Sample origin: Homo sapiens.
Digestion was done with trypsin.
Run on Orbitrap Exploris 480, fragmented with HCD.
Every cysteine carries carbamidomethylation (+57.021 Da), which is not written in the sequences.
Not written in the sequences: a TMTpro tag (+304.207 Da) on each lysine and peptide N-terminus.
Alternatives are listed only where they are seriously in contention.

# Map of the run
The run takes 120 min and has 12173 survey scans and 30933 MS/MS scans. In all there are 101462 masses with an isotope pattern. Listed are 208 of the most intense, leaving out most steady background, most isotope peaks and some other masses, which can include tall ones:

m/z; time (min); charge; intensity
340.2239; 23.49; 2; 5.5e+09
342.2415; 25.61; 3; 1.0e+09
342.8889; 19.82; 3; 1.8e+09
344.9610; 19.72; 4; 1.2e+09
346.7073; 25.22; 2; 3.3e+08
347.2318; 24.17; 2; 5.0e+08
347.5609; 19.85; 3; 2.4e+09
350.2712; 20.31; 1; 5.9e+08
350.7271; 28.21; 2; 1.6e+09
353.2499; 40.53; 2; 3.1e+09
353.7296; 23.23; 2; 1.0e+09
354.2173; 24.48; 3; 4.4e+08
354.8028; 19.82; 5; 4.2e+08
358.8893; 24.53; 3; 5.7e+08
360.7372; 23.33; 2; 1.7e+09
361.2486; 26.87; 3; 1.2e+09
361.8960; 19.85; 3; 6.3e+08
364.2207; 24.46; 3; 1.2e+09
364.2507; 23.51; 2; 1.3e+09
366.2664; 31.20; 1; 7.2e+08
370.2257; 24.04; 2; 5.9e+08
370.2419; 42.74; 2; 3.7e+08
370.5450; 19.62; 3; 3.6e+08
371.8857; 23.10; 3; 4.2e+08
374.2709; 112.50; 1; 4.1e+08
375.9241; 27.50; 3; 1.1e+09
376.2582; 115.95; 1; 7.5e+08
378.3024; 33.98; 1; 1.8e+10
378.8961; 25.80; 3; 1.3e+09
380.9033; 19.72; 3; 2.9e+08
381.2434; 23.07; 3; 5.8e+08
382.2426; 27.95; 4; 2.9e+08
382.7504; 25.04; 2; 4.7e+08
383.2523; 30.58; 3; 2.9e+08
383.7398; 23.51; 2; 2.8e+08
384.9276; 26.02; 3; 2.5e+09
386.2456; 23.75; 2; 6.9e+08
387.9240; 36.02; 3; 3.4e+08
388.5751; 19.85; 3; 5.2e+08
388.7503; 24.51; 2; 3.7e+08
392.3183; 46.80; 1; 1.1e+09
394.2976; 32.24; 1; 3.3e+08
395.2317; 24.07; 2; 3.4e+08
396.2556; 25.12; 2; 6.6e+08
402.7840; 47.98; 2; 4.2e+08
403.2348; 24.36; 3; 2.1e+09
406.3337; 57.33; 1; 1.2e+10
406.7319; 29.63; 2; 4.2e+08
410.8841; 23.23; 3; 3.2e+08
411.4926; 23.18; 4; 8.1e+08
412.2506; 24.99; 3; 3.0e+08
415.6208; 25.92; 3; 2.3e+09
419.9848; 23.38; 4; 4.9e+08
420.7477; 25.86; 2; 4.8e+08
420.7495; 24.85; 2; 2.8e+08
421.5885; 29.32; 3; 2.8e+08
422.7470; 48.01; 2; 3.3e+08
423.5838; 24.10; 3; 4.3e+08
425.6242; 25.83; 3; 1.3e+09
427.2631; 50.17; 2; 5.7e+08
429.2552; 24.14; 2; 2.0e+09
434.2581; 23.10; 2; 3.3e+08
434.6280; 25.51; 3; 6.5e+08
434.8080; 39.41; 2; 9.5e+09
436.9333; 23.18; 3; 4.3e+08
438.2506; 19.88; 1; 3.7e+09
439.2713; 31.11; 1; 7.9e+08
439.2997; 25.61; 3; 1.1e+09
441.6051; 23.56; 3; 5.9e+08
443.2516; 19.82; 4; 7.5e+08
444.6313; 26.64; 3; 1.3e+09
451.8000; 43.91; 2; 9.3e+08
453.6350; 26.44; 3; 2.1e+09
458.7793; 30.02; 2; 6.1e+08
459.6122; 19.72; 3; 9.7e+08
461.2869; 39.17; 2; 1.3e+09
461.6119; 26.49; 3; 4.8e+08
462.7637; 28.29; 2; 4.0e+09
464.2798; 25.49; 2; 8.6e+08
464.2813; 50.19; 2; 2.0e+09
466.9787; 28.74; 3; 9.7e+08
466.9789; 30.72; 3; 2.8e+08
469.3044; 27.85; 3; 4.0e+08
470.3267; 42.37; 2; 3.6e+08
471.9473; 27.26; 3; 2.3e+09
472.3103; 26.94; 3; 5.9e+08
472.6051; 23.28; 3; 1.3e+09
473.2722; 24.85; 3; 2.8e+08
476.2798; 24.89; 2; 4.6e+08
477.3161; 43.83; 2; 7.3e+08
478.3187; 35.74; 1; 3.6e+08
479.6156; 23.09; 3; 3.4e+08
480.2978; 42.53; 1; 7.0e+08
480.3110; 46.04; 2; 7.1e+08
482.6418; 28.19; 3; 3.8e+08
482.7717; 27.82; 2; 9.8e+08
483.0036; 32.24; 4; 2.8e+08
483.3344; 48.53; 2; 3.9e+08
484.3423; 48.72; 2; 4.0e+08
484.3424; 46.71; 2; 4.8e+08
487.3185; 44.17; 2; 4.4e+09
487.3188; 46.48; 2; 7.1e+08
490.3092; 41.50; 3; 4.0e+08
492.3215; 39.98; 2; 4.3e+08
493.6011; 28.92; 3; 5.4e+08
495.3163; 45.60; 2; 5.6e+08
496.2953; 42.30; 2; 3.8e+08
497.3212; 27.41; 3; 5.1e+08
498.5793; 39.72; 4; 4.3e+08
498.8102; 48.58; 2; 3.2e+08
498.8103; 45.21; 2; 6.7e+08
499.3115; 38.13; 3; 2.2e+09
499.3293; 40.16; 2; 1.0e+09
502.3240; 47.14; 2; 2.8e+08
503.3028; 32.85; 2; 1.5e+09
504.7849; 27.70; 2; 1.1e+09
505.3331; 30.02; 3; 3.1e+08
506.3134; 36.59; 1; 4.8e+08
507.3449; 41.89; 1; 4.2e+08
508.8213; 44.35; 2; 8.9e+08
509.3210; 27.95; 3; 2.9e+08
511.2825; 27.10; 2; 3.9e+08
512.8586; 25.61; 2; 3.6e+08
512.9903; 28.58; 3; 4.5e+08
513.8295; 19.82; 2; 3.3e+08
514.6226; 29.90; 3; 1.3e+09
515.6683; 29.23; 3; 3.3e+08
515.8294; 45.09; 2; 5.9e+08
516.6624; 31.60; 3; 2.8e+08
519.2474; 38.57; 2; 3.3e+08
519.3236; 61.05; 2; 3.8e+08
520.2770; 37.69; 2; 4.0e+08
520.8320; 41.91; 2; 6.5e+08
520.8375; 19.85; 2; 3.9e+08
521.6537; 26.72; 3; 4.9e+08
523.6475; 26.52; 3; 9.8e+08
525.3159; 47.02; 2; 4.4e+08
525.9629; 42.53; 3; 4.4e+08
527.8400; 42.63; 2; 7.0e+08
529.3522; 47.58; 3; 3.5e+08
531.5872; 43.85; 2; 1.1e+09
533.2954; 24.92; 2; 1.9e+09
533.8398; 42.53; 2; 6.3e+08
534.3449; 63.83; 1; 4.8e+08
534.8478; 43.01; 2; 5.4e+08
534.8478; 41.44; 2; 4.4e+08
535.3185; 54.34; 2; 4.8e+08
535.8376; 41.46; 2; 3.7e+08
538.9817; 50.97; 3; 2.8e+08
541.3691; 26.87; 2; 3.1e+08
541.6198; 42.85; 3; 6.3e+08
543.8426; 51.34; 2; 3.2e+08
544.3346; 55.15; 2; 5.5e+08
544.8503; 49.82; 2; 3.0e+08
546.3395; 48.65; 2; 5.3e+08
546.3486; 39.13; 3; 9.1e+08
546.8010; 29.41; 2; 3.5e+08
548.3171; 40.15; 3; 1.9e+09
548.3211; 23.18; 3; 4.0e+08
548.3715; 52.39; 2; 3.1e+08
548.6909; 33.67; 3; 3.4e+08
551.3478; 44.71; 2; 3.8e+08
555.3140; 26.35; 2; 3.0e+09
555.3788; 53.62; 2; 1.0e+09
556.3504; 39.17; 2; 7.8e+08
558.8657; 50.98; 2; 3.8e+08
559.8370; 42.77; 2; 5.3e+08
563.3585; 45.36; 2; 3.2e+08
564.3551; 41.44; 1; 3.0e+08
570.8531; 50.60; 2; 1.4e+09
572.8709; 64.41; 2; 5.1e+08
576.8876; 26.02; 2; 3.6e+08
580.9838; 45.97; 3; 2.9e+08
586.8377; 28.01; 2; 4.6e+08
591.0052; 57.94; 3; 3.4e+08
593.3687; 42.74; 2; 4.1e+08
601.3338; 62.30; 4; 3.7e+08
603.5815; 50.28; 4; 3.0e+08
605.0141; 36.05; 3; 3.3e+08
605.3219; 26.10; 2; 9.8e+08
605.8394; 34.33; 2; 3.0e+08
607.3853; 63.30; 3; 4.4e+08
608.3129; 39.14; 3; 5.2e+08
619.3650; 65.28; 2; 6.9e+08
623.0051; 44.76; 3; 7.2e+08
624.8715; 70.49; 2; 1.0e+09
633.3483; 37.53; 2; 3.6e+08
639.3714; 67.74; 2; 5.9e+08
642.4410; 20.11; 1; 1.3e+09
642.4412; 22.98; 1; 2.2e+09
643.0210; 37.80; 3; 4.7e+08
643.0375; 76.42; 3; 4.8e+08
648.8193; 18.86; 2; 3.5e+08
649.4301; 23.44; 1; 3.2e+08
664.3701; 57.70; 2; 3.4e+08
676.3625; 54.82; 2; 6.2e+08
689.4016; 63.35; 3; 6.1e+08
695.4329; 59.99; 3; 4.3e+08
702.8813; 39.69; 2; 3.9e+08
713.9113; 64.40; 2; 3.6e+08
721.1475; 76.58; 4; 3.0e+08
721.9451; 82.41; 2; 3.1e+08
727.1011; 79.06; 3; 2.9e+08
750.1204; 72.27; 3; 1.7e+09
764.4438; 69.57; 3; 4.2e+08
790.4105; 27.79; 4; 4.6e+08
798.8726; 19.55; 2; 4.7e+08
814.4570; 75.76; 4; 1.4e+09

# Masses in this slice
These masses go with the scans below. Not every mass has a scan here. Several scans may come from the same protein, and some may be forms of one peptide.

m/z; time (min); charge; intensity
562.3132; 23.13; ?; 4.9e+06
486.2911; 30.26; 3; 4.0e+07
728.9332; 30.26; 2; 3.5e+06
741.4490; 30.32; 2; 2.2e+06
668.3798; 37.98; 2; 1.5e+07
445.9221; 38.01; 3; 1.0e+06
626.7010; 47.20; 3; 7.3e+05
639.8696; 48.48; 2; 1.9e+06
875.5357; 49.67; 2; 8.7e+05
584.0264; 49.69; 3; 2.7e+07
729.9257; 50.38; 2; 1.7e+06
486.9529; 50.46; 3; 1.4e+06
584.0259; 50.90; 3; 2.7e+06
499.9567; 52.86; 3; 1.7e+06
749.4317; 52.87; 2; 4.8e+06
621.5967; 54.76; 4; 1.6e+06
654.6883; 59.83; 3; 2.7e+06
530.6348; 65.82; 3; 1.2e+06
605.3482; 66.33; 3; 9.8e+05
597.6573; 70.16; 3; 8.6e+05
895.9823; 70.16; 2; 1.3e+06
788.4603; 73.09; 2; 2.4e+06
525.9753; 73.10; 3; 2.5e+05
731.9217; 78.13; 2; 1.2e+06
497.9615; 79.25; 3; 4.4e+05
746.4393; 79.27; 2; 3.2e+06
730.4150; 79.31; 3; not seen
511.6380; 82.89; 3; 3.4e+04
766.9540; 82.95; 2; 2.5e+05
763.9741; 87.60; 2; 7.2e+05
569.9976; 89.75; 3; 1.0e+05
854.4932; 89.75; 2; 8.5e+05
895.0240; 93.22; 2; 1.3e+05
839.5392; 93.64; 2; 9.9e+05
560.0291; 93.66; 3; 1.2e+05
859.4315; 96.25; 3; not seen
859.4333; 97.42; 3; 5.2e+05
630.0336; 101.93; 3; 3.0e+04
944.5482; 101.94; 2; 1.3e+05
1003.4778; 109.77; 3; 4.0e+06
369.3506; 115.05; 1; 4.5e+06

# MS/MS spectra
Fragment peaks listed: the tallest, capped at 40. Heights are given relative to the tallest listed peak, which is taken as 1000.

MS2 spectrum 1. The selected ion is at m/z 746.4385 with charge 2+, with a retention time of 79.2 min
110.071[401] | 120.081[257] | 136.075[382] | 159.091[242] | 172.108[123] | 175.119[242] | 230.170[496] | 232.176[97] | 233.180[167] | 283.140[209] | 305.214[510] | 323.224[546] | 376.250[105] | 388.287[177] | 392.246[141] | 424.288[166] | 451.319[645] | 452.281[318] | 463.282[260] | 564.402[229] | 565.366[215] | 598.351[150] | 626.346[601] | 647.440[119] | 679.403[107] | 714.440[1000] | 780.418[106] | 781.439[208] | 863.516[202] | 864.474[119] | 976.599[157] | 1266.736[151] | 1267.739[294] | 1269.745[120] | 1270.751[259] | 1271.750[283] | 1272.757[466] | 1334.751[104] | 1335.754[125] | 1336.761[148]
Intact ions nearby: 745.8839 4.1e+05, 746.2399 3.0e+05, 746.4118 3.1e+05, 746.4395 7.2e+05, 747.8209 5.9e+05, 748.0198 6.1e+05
Likeliest peptide: FLSEM(ox)LK
Est. probability: 98%
Peak assignments:
120.081	imm. F
305.214	whole tag
424.288	a1+
451.319	y1+
452.281	b1+
564.402	y2+
565.366	b2+
647.440	y3-CH4SO+
714.440	p-CH4SO++
781.439	b4+
863.516	y5-CH4SO+
864.474	b5-CH4SO+
976.599	y6-CH4SO+

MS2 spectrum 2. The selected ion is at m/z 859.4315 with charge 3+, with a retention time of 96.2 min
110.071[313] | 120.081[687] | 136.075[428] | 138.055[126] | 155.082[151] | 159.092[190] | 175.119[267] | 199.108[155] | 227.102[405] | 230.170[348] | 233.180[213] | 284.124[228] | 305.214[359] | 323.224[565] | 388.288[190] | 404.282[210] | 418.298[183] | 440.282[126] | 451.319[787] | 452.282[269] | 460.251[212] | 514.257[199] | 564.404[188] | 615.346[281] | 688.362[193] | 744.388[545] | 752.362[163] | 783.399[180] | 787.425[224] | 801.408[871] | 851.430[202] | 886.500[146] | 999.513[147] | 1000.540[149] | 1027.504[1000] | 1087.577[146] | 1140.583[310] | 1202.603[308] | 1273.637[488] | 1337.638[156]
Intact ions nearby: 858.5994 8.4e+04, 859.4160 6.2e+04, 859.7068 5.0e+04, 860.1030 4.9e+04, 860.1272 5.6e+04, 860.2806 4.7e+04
Likeliest peptide: FYEGPELVADSNVVLDTTM(ox)R
Est. probability: 99%
Peak assignments:
120.081	imm. F
136.075	imm. Y
155.082	int. GP
175.119	y1+
199.108	int. PE-CO
227.102	int. PE
284.124	int. EGP
305.214	whole tag
452.282	b1+
460.251	y4-CH4SO+
615.346	b2+
688.362	y6-CH4SO+
744.388	b3+
752.362	y6+
783.399	b4-H2O+
787.425	y7-CH4SO+
801.408	b4+
851.430	y7+
886.500	y8-CH4SO+
999.513	a6+
1000.540	y9-CH4SO+
1027.504	b6+
1087.577	y10-CH4SO+
1140.583	b7+
1202.603	y11-CH4SO+
1273.637	y12-CH4SO+
1337.638	y12+

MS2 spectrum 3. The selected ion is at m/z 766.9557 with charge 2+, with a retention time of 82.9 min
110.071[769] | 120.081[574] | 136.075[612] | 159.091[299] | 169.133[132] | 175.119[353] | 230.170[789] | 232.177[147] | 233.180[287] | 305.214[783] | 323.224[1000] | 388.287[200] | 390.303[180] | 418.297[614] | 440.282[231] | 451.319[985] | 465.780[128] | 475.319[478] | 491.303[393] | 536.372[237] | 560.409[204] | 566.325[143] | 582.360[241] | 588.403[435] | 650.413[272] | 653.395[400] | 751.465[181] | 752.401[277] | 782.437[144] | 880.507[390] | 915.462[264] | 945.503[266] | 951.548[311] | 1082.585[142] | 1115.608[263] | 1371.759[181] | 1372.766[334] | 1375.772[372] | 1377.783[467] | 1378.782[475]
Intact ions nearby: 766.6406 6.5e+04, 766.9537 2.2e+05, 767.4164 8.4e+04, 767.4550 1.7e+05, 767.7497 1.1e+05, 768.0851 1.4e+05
Likeliest peptide: LGIYEAMK
Est. probability: 99%
Peak assignments:
136.075	imm. Y
305.214	whole tag
390.303	a1+
418.297	b1+
451.319	y1+
475.319	b2+
560.409	a3+
582.360	y2+
588.403	b3+
653.395	y3+
751.465	b4+
782.437	y4+
880.507	b5+
945.503	y5+
951.548	b6+
1082.585	b7+
1115.608	y7+

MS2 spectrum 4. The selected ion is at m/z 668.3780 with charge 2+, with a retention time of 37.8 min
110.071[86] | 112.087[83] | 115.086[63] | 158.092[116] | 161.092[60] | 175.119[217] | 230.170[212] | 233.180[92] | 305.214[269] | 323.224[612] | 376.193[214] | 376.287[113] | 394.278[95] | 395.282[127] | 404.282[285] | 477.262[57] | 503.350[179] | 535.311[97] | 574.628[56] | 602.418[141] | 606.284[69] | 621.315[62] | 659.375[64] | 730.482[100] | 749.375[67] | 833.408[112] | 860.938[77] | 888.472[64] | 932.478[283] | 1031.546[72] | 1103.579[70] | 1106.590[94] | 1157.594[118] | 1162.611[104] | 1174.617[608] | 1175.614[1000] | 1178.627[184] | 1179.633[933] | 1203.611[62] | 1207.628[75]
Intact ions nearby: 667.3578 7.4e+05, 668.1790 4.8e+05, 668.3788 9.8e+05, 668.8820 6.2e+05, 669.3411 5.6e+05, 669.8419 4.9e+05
Likeliest peptide: VVVQTESGGR
Est. probability: 99%
Peak assignments:
112.087	imm. R-NH3
158.092	y1-NH3+
175.119	y1+
305.214	whole tag
376.193	y4+
376.287	a1+
404.282	b1+
503.350	b2+
602.418	b3+
606.284	y6+
659.375	p-H2O++
730.482	b4+
833.408	y8+
932.478	y9+

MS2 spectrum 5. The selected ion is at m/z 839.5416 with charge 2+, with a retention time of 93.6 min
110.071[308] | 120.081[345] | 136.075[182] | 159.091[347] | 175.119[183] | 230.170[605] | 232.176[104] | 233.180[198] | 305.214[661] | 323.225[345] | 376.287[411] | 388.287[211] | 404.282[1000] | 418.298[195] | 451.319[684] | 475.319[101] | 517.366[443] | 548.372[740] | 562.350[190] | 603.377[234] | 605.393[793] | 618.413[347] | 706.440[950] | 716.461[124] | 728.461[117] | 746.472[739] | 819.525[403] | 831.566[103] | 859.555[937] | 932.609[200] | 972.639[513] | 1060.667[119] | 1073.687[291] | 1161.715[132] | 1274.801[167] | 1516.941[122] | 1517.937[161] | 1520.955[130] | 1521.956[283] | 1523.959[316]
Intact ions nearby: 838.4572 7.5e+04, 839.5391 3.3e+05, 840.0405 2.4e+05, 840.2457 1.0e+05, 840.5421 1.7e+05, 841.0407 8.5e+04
Likeliest peptide: VLTQLITGPK
Est. probability: 99%
Peak assignments:
305.214	whole tag
376.287	a1+
404.282	b1+
451.319	y1+
517.366	b2+
548.372	y2+
605.393	y3+
618.413	b3+
706.440	y4+
728.461	b4-H2O+
746.472	b4+
819.525	y5+
831.566	a5+
859.555	b5+
932.609	y6+
972.639	b6+
1060.667	y7+
1073.687	b7+
1161.715	y8+
1274.801	y9+

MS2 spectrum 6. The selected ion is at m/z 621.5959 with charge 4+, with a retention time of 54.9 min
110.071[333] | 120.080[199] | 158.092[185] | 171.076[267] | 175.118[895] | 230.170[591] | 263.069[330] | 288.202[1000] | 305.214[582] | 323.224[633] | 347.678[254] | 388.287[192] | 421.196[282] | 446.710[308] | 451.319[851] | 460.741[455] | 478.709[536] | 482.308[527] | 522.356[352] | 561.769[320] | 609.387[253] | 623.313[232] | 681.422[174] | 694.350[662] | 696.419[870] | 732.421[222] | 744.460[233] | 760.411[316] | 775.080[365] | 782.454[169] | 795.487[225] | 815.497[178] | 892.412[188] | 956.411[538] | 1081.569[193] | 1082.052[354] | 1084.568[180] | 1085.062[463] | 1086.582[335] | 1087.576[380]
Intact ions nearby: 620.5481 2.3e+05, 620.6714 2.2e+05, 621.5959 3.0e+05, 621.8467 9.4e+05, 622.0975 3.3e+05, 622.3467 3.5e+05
Likeliest peptide: GRSEADSDKNATILELR
Est. probability: 90%
Peak assignments:
158.092	y1-NH3+
175.118	y1+
288.202	y2+
305.214	whole tag
460.741	b6++
561.769	b8++
681.422	y9++
744.460	y6+
782.454	y11++
815.497	y7+

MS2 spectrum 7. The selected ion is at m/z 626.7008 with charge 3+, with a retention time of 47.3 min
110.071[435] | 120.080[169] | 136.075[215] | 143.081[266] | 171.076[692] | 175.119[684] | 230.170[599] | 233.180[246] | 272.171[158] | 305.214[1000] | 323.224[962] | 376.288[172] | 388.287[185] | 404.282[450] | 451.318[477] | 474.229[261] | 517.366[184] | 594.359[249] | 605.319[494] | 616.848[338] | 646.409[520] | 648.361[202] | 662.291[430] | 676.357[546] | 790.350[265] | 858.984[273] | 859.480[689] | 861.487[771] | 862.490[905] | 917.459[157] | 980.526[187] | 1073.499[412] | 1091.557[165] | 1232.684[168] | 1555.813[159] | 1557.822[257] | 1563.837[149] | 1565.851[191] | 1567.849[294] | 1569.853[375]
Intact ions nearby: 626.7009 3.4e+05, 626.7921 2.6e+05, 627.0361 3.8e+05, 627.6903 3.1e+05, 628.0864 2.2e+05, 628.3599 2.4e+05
Likeliest peptide: VIEPVGNREEK
Est. probability: 90%
Peak assignments:
305.214	whole tag
376.288	a1+
404.282	b1+
451.318	y1+
517.366	b2+
616.848	y8++
646.409	b3+
1232.684	y8+

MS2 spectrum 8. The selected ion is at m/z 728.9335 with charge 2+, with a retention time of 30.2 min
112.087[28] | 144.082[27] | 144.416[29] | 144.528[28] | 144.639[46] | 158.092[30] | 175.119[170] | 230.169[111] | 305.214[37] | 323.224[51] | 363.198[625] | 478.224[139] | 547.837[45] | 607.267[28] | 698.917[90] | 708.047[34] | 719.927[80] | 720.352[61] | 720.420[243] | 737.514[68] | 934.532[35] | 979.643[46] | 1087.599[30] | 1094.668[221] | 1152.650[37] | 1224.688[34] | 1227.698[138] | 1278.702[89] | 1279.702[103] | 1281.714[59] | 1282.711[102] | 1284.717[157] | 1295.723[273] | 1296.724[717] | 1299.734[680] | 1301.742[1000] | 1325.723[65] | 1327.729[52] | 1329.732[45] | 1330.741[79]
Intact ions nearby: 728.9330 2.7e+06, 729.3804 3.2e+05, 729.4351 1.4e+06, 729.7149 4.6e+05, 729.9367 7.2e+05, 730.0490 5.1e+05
Likeliest peptide: KLEDSTR
Est. probability: 99%
Peak assignments:
112.087	imm. R-NH3
158.092	y1-NH3+
175.119	y1+
305.214	whole tag
363.198	y3+
478.224	y4+
547.837	b4++
607.267	y5+
719.927	p-H2O++
720.352	y6+
720.420	p-NH3++
737.514	b1+
979.643	b3+
1094.668	b4+

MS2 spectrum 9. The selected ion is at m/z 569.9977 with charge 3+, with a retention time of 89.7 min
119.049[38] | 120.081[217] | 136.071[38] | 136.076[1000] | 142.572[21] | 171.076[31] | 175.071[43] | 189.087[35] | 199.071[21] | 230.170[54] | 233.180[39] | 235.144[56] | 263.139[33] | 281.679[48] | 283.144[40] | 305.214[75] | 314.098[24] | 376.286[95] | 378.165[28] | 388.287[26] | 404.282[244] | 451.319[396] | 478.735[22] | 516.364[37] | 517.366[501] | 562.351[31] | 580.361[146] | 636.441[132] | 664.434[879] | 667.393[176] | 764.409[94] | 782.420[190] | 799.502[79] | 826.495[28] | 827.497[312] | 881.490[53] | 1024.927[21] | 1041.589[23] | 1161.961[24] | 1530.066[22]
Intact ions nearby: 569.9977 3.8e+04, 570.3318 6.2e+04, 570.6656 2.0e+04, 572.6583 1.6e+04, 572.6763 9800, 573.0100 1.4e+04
Likeliest peptide: VLFYVDSEK
Est. probability: 99%
Peak assignments:
120.081	imm. F
136.076	imm. Y
235.144	int. YV-CO
263.139	int. YV
281.679	y2-H2O++
305.214	whole tag
376.286	a1+
378.165	int. YVD
404.282	b1+
451.319	y1+
517.366	b2+
562.351	y2-H2O+
580.361	y2+
636.441	a3+
664.434	b3+
667.393	y3+
764.409	y4-H2O+
782.420	y4+
799.502	a4+
827.497	b4+
881.490	y5+
1041.589	b6+

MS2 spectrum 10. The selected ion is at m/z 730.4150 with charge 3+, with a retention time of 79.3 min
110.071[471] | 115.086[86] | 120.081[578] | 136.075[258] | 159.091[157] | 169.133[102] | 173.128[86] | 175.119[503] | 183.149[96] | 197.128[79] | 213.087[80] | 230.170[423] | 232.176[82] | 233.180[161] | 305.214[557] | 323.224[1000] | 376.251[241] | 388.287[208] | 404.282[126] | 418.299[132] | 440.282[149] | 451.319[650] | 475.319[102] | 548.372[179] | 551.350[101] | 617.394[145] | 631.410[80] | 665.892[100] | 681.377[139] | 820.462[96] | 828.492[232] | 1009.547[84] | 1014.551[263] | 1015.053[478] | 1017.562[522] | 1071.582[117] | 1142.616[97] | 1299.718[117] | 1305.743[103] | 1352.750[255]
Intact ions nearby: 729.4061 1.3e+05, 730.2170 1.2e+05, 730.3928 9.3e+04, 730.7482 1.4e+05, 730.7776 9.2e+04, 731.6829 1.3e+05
Likeliest peptide: AFSARPLAGGEPVSLGSLR
Est. probability: 90%
Peak assignments:
120.081	imm. F
175.119	y1+
305.214	whole tag
376.251	b1+
820.462	b5-NH3+
828.492	y8+
1014.551	y10+
1071.582	y11+
1142.616	y12+
1352.750	y14+

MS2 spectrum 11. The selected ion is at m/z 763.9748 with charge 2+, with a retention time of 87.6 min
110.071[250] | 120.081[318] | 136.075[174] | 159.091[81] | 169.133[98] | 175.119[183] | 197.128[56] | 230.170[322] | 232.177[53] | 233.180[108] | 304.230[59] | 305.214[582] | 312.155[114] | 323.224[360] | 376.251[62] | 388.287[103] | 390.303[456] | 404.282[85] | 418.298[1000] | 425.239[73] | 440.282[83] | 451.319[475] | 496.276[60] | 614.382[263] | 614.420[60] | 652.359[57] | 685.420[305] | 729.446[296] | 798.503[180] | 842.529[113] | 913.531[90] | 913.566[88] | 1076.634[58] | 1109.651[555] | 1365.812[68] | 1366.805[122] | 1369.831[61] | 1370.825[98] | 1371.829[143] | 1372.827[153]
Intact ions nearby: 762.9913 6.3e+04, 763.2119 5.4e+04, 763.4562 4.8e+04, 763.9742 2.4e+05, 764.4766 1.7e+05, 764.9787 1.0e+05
Likeliest peptide: LPVDIAYK
Est. probability: 99%
Peak assignments:
136.075	imm. Y
169.133	int. PV-CO
197.128	int. PV
305.214	whole tag
312.155	int. PVD
390.303	a1+
418.298	b1+
425.239	int. PVDI
451.319	y1+
496.276	int. PVDIA
614.382	y2+
614.420	b3+
685.420	y3+
729.446	b4+
798.503	y4+
842.529	b5+
913.531	y5+
913.566	b6+
1076.634	b7+
1109.651	y7+

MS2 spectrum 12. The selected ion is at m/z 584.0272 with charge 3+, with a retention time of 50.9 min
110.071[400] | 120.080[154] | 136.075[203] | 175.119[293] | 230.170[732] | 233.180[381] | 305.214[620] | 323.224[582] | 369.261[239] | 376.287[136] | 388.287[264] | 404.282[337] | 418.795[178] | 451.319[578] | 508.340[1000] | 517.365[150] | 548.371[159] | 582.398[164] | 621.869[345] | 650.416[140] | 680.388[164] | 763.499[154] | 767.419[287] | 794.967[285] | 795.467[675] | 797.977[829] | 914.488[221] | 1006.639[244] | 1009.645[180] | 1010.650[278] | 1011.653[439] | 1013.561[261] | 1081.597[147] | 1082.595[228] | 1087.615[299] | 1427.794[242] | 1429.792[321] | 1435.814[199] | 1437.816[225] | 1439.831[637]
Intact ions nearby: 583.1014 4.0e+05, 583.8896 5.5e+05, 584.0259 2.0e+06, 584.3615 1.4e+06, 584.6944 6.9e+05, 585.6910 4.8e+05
Likeliest peptide: KVFSGDGK
Est. probability: 99%
Peak assignments:
120.080	imm. F
305.214	whole tag
369.261	b1++
418.795	b2++
451.319	y1+
508.340	y2+
621.869	b6++
680.388	y4+
767.419	y5+
914.488	y6+
1013.561	y7+

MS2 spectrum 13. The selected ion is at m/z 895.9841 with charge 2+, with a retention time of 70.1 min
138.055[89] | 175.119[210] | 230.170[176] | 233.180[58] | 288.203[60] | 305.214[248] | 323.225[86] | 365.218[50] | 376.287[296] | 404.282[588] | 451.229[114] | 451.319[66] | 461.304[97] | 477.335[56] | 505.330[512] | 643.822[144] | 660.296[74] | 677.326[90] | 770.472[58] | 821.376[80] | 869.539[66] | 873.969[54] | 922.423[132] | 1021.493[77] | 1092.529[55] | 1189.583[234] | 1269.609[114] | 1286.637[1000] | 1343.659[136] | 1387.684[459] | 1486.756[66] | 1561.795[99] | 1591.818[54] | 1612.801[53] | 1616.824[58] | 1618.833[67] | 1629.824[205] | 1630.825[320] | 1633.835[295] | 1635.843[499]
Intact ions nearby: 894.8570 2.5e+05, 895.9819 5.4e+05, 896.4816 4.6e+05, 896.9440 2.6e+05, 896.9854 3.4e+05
Likeliest peptide: VTPPAVTGSPEFER
Est. probability: 99%
Peak assignments:
175.119	y1+
305.214	whole tag
365.218	int. PPAV
376.287	a1+
404.282	b1+
451.229	y3+
477.335	a2+
505.330	b2+
643.822	y12++
660.296	y5-NH3+
677.326	y5+
770.472	b5+
821.376	y7+
869.539	b6+
922.423	y8+
1021.493	y9+
1092.529	y10+
1189.583	y11+
1269.609	y12-NH3+
1286.637	y12+
1387.684	y13+

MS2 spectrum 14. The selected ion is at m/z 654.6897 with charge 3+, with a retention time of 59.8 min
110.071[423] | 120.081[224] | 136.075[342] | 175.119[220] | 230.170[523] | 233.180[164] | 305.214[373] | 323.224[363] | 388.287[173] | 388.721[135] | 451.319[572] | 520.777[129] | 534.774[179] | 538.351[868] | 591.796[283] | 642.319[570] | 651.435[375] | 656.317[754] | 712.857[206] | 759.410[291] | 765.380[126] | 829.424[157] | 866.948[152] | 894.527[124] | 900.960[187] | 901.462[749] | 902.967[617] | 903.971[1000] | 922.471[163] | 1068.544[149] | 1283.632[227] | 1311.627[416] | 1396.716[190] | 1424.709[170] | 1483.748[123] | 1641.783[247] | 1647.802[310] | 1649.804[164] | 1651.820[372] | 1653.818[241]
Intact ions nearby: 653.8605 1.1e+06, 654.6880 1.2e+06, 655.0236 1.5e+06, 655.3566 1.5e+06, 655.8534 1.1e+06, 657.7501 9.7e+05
Likeliest peptide: RWEYENELSK
Est. probability: 99%
Peak assignments:
136.075	imm. Y
305.214	whole tag
388.721	b3++
451.319	y1+
534.774	b5++
538.351	y2+
591.796	b6++
651.435	y3+
656.317	b7++
712.857	b8++
759.410	b3-NH3+
894.527	y5+
922.471	b4-NH3+
1068.544	b5+
1283.632	a7+
1311.627	b7+
1396.716	a8+
1424.709	b8+
1483.748	y9-H2O+

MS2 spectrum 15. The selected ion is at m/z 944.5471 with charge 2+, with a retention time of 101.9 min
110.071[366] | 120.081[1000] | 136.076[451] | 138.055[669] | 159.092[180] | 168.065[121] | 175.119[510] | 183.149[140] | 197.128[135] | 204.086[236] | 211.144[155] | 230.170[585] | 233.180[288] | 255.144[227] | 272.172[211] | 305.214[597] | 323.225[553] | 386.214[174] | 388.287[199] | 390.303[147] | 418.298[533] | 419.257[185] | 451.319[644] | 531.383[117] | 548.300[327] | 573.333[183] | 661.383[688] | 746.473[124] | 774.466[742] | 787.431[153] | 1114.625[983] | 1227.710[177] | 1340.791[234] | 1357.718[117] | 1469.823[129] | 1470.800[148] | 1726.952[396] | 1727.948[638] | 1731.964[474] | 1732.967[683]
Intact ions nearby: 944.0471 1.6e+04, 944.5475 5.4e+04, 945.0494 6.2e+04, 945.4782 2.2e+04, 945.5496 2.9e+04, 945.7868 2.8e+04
Likeliest peptide: NELIPLIYLENPR
Est. probability: 99%
Peak assignments:
136.076	imm. Y
175.119	y1+
255.144	y2-NH3+
272.172	y2+
305.214	whole tag
386.214	y3+
419.257	b1+
548.300	b2+
661.383	b3+
746.473	a4+
774.466	b4+
1114.625	y9+
1227.710	y10+
1340.791	y11+
1469.823	y12+

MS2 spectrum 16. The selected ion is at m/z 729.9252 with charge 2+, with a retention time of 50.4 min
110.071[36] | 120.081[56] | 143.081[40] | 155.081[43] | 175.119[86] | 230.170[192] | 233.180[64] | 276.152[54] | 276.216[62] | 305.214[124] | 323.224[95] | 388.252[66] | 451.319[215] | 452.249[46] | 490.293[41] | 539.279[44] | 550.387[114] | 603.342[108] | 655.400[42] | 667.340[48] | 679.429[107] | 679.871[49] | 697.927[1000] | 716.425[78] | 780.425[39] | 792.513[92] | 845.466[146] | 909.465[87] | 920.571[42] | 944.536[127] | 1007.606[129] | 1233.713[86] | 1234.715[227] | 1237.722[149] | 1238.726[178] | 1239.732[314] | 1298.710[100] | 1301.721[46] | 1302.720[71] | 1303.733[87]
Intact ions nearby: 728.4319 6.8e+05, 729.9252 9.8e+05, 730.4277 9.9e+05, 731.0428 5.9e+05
Likeliest peptide: M(ox)SQLEVK
Est. probability: 99%
Peak assignments:
305.214	whole tag
451.319	y1+
452.249	b1+
539.279	b2+
550.387	y2+
603.342	b3-CH4SO+
667.340	b3+
679.429	y3+
697.927	p-CH4SO++
716.425	b4-CH4SO+
780.425	b4+
792.513	y4+
845.466	b5-CH4SO+
909.465	b5+
920.571	y5+
944.536	b6-CH4SO+
1007.606	y6+

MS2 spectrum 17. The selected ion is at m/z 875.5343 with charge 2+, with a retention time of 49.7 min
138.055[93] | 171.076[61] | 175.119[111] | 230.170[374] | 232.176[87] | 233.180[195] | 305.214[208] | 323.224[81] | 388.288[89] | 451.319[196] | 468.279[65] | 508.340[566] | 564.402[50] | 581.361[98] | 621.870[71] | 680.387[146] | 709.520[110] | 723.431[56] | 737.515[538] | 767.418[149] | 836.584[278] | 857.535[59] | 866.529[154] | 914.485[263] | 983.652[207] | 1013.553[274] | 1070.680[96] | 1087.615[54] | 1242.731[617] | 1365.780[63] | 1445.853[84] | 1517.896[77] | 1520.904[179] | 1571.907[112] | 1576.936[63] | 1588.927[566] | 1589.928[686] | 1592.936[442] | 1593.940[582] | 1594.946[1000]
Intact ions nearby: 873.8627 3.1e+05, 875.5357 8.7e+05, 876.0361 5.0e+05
The same neutral mass as scan 12, at another charge. The peaks in common include that scan's b6++, y1+, y2+, y4+, y5+, y6+ and y7+.
Likeliest peptide: KVFSGDGK
Est. probability: 99%
Peak assignments:
305.214	whole tag
451.319	y1+
508.340	y2+
621.870	b6++
680.387	y4+
709.520	a1+
737.515	b1+
767.418	y5+
836.584	b2+
866.529	p-H2O++
914.485	y6+
983.652	b3+
1013.553	y7+
1070.680	b4+
1242.731	b6+

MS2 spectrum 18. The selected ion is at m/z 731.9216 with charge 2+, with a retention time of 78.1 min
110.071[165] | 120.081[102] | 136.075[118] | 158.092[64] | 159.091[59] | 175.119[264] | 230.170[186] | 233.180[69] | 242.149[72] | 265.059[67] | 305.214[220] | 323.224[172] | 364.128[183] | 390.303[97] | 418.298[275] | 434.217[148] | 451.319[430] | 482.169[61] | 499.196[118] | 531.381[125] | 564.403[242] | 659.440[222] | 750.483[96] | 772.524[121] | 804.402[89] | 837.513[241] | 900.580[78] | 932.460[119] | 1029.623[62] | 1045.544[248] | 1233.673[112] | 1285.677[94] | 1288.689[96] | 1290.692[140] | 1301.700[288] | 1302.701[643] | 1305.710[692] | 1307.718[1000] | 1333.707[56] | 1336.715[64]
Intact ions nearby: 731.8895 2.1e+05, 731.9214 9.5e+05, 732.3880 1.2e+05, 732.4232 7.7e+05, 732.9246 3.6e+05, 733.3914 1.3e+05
Likeliest peptide: LLQLQEQMR
Est. probability: 99%
Peak assignments:
158.092	y1-NH3+
175.119	y1+
305.214	whole tag
390.303	a1+
418.298	b1+
434.217	y3+
531.381	b2+
659.440	b3+
772.524	b4+
804.402	y6+
900.580	b5+
932.460	y7+
1029.623	b6+
1045.544	y8+

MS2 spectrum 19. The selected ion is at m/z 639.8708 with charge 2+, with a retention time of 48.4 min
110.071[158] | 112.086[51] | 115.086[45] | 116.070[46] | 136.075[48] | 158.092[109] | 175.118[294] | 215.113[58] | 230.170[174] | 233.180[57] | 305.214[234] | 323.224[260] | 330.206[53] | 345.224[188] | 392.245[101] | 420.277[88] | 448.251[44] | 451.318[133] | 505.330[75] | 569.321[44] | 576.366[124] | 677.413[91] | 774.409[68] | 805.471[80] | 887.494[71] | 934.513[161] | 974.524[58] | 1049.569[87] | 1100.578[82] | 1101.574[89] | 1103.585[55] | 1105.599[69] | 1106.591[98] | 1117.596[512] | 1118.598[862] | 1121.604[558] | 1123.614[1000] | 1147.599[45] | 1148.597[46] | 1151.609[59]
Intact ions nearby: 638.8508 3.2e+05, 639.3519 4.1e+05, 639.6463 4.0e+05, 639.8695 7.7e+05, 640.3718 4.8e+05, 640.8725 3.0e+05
Likeliest peptide: SLATQELGR
Est. probability: 99%
Peak assignments:
112.086	imm. R-NH3
158.092	y1-NH3+
175.118	y1+
215.113	y2-NH3+
305.214	whole tag
345.224	y3+
392.245	b1+
505.330	b2+
576.366	b3+
677.413	b4+
774.409	y7+
805.471	b5+
887.494	y8+
934.513	b6+

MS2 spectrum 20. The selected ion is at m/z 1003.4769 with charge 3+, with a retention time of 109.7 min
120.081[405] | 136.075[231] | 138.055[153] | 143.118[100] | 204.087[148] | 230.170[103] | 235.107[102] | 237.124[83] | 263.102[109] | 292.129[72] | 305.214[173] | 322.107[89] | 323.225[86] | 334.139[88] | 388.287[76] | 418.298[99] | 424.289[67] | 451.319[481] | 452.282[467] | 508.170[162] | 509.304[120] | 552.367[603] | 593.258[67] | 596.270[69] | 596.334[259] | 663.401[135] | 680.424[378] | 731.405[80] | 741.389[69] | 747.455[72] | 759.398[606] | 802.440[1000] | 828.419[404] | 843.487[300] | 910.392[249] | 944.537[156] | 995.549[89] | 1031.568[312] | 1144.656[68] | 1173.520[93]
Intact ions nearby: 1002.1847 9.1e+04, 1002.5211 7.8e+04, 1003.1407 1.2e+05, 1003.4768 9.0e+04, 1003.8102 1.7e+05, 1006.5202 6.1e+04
Likeliest peptide: unidentified

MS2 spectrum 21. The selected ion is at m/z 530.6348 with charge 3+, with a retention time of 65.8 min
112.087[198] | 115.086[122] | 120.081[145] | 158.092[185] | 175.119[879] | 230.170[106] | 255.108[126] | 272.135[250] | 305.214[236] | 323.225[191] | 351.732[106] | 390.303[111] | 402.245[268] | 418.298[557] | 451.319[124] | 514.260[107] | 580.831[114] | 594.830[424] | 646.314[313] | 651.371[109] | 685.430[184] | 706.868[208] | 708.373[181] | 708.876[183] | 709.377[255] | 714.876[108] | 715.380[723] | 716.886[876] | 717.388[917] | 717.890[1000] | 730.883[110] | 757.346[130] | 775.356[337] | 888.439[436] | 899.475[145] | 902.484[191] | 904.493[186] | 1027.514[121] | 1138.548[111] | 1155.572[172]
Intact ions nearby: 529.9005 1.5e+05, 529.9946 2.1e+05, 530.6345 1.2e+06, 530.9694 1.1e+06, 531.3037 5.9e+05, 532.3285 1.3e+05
Likeliest peptide: LQRLEDELNR
Est. probability: 99%
Peak assignments:
112.087	imm. R-NH3
158.092	y1-NH3+
175.119	y1+
272.135	y2-NH3+
305.214	whole tag
351.732	b3++
390.303	a1+
402.245	y3+
418.298	b1+
514.260	y4-NH3+
594.830	b7++
646.314	y5+
651.371	b8++
685.430	b3-NH3+
757.346	y6-H2O+
775.356	y6+
888.439	y7+
1027.514	y8-NH3+
1155.572	y9-NH3+

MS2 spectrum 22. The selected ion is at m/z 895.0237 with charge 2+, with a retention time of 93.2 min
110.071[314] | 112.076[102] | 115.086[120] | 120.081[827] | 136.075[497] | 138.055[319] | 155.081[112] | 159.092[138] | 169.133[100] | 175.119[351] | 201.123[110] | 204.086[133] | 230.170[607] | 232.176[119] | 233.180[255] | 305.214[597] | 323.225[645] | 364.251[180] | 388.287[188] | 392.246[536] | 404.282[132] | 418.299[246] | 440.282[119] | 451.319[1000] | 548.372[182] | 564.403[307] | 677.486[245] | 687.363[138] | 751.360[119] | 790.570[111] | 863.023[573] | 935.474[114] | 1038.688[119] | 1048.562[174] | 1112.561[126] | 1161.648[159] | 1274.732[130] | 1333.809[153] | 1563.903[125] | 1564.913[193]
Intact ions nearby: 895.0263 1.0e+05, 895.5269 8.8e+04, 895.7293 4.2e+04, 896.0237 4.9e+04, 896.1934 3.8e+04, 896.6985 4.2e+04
Likeliest peptide: SPM(ox)DTFLLIK
Est. probability: 99%
Peak assignments:
120.081	imm. F
305.214	whole tag
364.251	a1+
392.246	b1+
451.319	y1+
564.403	y2+
677.486	y3+
687.363	b4-CH4SO+
751.360	b4+
790.570	y4+
863.023	p-CH4SO++
935.474	b6-CH4SO+
1038.688	y6+
1048.562	b7-CH4SO+
1112.561	b7+
1161.648	b8-CH4SO+
1274.732	b9-CH4SO+
1333.809	y9-CH4SO+

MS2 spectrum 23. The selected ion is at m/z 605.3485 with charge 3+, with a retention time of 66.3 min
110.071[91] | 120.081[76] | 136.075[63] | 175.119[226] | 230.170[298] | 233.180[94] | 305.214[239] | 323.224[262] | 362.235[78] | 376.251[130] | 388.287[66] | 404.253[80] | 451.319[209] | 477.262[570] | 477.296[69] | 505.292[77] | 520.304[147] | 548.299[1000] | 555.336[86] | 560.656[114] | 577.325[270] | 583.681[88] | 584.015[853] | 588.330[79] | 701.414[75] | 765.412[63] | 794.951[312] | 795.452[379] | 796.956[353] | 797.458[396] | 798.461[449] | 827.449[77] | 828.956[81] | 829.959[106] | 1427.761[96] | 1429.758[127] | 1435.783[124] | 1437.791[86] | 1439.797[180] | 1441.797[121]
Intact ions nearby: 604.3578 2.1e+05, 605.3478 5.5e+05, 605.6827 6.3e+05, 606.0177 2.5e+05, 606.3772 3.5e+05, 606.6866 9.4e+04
Likeliest peptide: AEM(ox)LLEEAKR
Est. probability: 90%
Peak assignments:
175.119	y1+
305.214	whole tag
376.251	b1+
404.253	y4++
477.296	a2+
505.292	b2+
584.015	p-CH4SO+++
588.330	b3-CH4SO+
701.414	b4-CH4SO+
765.412	b4+

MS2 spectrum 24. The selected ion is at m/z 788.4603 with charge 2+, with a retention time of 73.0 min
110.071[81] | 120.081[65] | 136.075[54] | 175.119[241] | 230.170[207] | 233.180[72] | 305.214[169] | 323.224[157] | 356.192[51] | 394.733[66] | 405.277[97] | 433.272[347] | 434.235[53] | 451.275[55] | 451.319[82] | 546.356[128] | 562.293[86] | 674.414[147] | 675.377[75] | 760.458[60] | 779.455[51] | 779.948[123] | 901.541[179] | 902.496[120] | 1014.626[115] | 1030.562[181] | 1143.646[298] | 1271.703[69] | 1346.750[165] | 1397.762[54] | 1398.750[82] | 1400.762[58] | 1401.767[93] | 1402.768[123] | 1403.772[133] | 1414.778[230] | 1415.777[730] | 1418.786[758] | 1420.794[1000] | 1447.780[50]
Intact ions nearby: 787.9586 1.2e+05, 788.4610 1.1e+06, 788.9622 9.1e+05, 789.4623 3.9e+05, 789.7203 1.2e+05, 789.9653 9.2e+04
Likeliest peptide: QLQNIIQATSR
Est. probability: 99%
Peak assignments:
175.119	y1+
305.214	whole tag
356.192	int. LQN
394.733	y7++
405.277	a1+
433.272	b1+
434.235	y4+
546.356	b2+
562.293	y5+
674.414	b3+
675.377	y6+
779.455	p-H2O++
779.948	p-NH3++
901.541	b5+
902.496	y8+
1014.626	b6+
1030.562	y9+
1143.646	y10+

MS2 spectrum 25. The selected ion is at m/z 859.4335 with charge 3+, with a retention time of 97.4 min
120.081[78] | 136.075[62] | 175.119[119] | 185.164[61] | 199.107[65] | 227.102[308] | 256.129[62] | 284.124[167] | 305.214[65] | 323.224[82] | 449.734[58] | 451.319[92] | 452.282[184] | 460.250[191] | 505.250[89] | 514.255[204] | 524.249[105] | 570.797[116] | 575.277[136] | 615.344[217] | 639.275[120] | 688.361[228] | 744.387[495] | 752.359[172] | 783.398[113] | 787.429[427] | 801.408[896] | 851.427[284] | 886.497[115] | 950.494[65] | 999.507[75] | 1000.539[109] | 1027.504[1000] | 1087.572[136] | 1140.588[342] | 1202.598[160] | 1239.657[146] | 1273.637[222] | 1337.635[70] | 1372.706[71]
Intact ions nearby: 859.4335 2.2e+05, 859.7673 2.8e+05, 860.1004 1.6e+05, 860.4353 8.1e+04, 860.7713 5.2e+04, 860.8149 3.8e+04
Same precursor as scan 2. Shared peaks include that scan's b3+, b4+, b6+, b7+, y1+, y6+, y7+ and y12+.
Likeliest peptide: FYEGPELVADSNVVLDTTM(ox)R
Est. probability: 99%
Peak assignments:
120.081	imm. F
136.075	imm. Y
175.119	y1+
199.107	int. PE-CO
227.102	int. PE
284.124	int. EGP
305.214	whole tag
452.282	b1+
460.250	y4-CH4SO+
524.249	y4+
575.277	y5-CH4SO+
615.344	b2+
639.275	y5+
688.361	y6-CH4SO+
744.387	b3+
752.359	y6+
783.398	b4-H2O+
787.429	y7-CH4SO+
801.408	b4+
851.427	y7+
886.497	y8-CH4SO+
950.494	y8+
999.507	a6+
1000.539	y9-CH4SO+
1027.504	b6+
1087.572	y10-CH4SO+
1140.588	b7+
1202.598	y11-CH4SO+
1239.657	b8+
1273.637	y12-CH4SO+
1337.635	y12+
1372.706	y13-CH4SO+

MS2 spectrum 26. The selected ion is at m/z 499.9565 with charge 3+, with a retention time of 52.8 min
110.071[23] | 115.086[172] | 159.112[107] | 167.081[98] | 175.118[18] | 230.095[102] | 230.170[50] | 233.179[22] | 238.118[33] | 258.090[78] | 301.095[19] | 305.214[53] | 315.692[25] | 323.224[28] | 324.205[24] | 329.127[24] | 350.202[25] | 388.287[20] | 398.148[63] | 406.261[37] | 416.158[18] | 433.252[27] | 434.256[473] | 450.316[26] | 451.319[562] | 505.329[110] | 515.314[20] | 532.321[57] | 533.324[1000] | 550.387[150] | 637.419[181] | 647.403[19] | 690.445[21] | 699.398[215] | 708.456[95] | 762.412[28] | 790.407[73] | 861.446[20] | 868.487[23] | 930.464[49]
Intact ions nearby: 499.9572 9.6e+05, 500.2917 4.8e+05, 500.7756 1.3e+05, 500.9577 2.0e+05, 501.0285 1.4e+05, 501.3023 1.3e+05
Likeliest peptide: EVPCASVK
Est. probability: 99%
Peak assignments:
230.095	int. PC-CO
258.090	int. PC
305.214	whole tag
329.127	int. PCA
406.261	a1+
416.158	int. PCAS
434.256	b1+
451.319	y1+
505.329	a2+
515.314	b2-H2O+
533.324	b2+
550.387	y2+
637.419	y3+
690.445	y4-H2O+
708.456	y4+
762.412	a4+
790.407	b4+
861.446	b5+
868.487	y5+
930.464	b6-H2O+

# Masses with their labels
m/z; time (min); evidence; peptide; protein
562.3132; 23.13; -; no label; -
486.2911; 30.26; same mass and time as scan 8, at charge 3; KLEDSTR; DSP
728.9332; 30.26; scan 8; KLEDSTR; DSP
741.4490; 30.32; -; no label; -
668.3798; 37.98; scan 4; VVVQTESGGR; PZP
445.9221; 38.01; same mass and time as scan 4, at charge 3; VVVQTESGGR; PZP
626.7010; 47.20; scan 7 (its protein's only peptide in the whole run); VIEPVGNREEK; PIK3CA (rests on one peptide)
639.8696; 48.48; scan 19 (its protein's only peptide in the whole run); SLATQELGR; PLXNC1 (rests on one peptide)
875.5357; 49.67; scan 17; KVFSGDGK; C7
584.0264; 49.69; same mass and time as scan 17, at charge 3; KVFSGDGK; C7
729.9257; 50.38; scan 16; M(ox)SQLEVK; DSP
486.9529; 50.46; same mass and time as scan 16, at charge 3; M(ox)SQLEVK; DSP
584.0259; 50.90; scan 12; KVFSGDGK; C7
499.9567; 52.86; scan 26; EVPCASVK; C7
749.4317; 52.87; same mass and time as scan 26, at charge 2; EVPCASVK; C7
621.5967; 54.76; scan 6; GRSEADSDKNATILELR; DSP
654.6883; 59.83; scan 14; RWEYENELSK; DSP
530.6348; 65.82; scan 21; LQRLEDELNR; DSP
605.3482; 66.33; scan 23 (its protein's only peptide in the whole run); AEM(ox)LLEEAKR; LAMB1 (rests on one peptide)
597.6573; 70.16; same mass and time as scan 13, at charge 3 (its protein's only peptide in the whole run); VTPPAVTGSPEFER; MGST2 (rests on one peptide)
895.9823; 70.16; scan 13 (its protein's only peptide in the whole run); VTPPAVTGSPEFER; MGST2 (rests on one peptide)
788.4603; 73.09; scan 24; QLQNIIQATSR; DSP
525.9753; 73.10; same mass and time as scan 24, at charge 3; QLQNIIQATSR; DSP
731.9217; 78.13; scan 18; LLQLQEQMR; DSP
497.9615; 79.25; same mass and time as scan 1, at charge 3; FLSEM(ox)LK; DSP
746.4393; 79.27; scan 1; FLSEM(ox)LK; DSP
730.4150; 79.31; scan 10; AFSARPLAGGEPVSLGSLR; GPX1
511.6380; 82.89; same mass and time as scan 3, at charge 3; LGIYEAMK; DSP
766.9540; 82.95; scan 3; LGIYEAMK; DSP
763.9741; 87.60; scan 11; LPVDIAYK; DSP
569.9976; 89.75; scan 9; VLFYVDSEK; C7
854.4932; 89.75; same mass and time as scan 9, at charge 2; VLFYVDSEK; C7
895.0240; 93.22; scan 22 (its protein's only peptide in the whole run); SPM(ox)DTFLLIK; LILRB4 (rests on one peptide)
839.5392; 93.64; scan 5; VLTQLITGPK; SGCD
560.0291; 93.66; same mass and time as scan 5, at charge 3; VLTQLITGPK; SGCD
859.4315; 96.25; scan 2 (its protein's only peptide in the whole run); FYEGPELVADSNVVLDTTM(ox)R; COMP (rests on one peptide)
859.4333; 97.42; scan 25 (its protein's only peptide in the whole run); FYEGPELVADSNVVLDTTM(ox)R; COMP (rests on one peptide)
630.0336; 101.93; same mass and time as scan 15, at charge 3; NELIPLIYLENPR; PZP
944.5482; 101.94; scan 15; NELIPLIYLENPR; PZP
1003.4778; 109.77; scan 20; no label; -
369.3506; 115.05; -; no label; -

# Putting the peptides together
- Scans 1, 3, 6, 8, 11, 14, 16, 18, 21 and 24: 10 peptides of Desmoplakin (DSP, P15924). These scans cover residues 142-150, 271-281, 316-322, 1016-1022, 1341-1350, 1737-1753, 1829-1838, 1916-1922, 2272-2279 and 2386-2393 of its 2871 residues.
- Scans 4 and 15: 2 peptides of Pregnancy zone protein (PZP, P20742). These scans cover residues 158-170 and 204-213 of its 1482 residues.
- Scans 9, 12, 17 and 26: 3 peptides of Complement component C7 (C7, P10643). These scans cover residues 167-174, 315-323 and 430-437 of its 843 residues.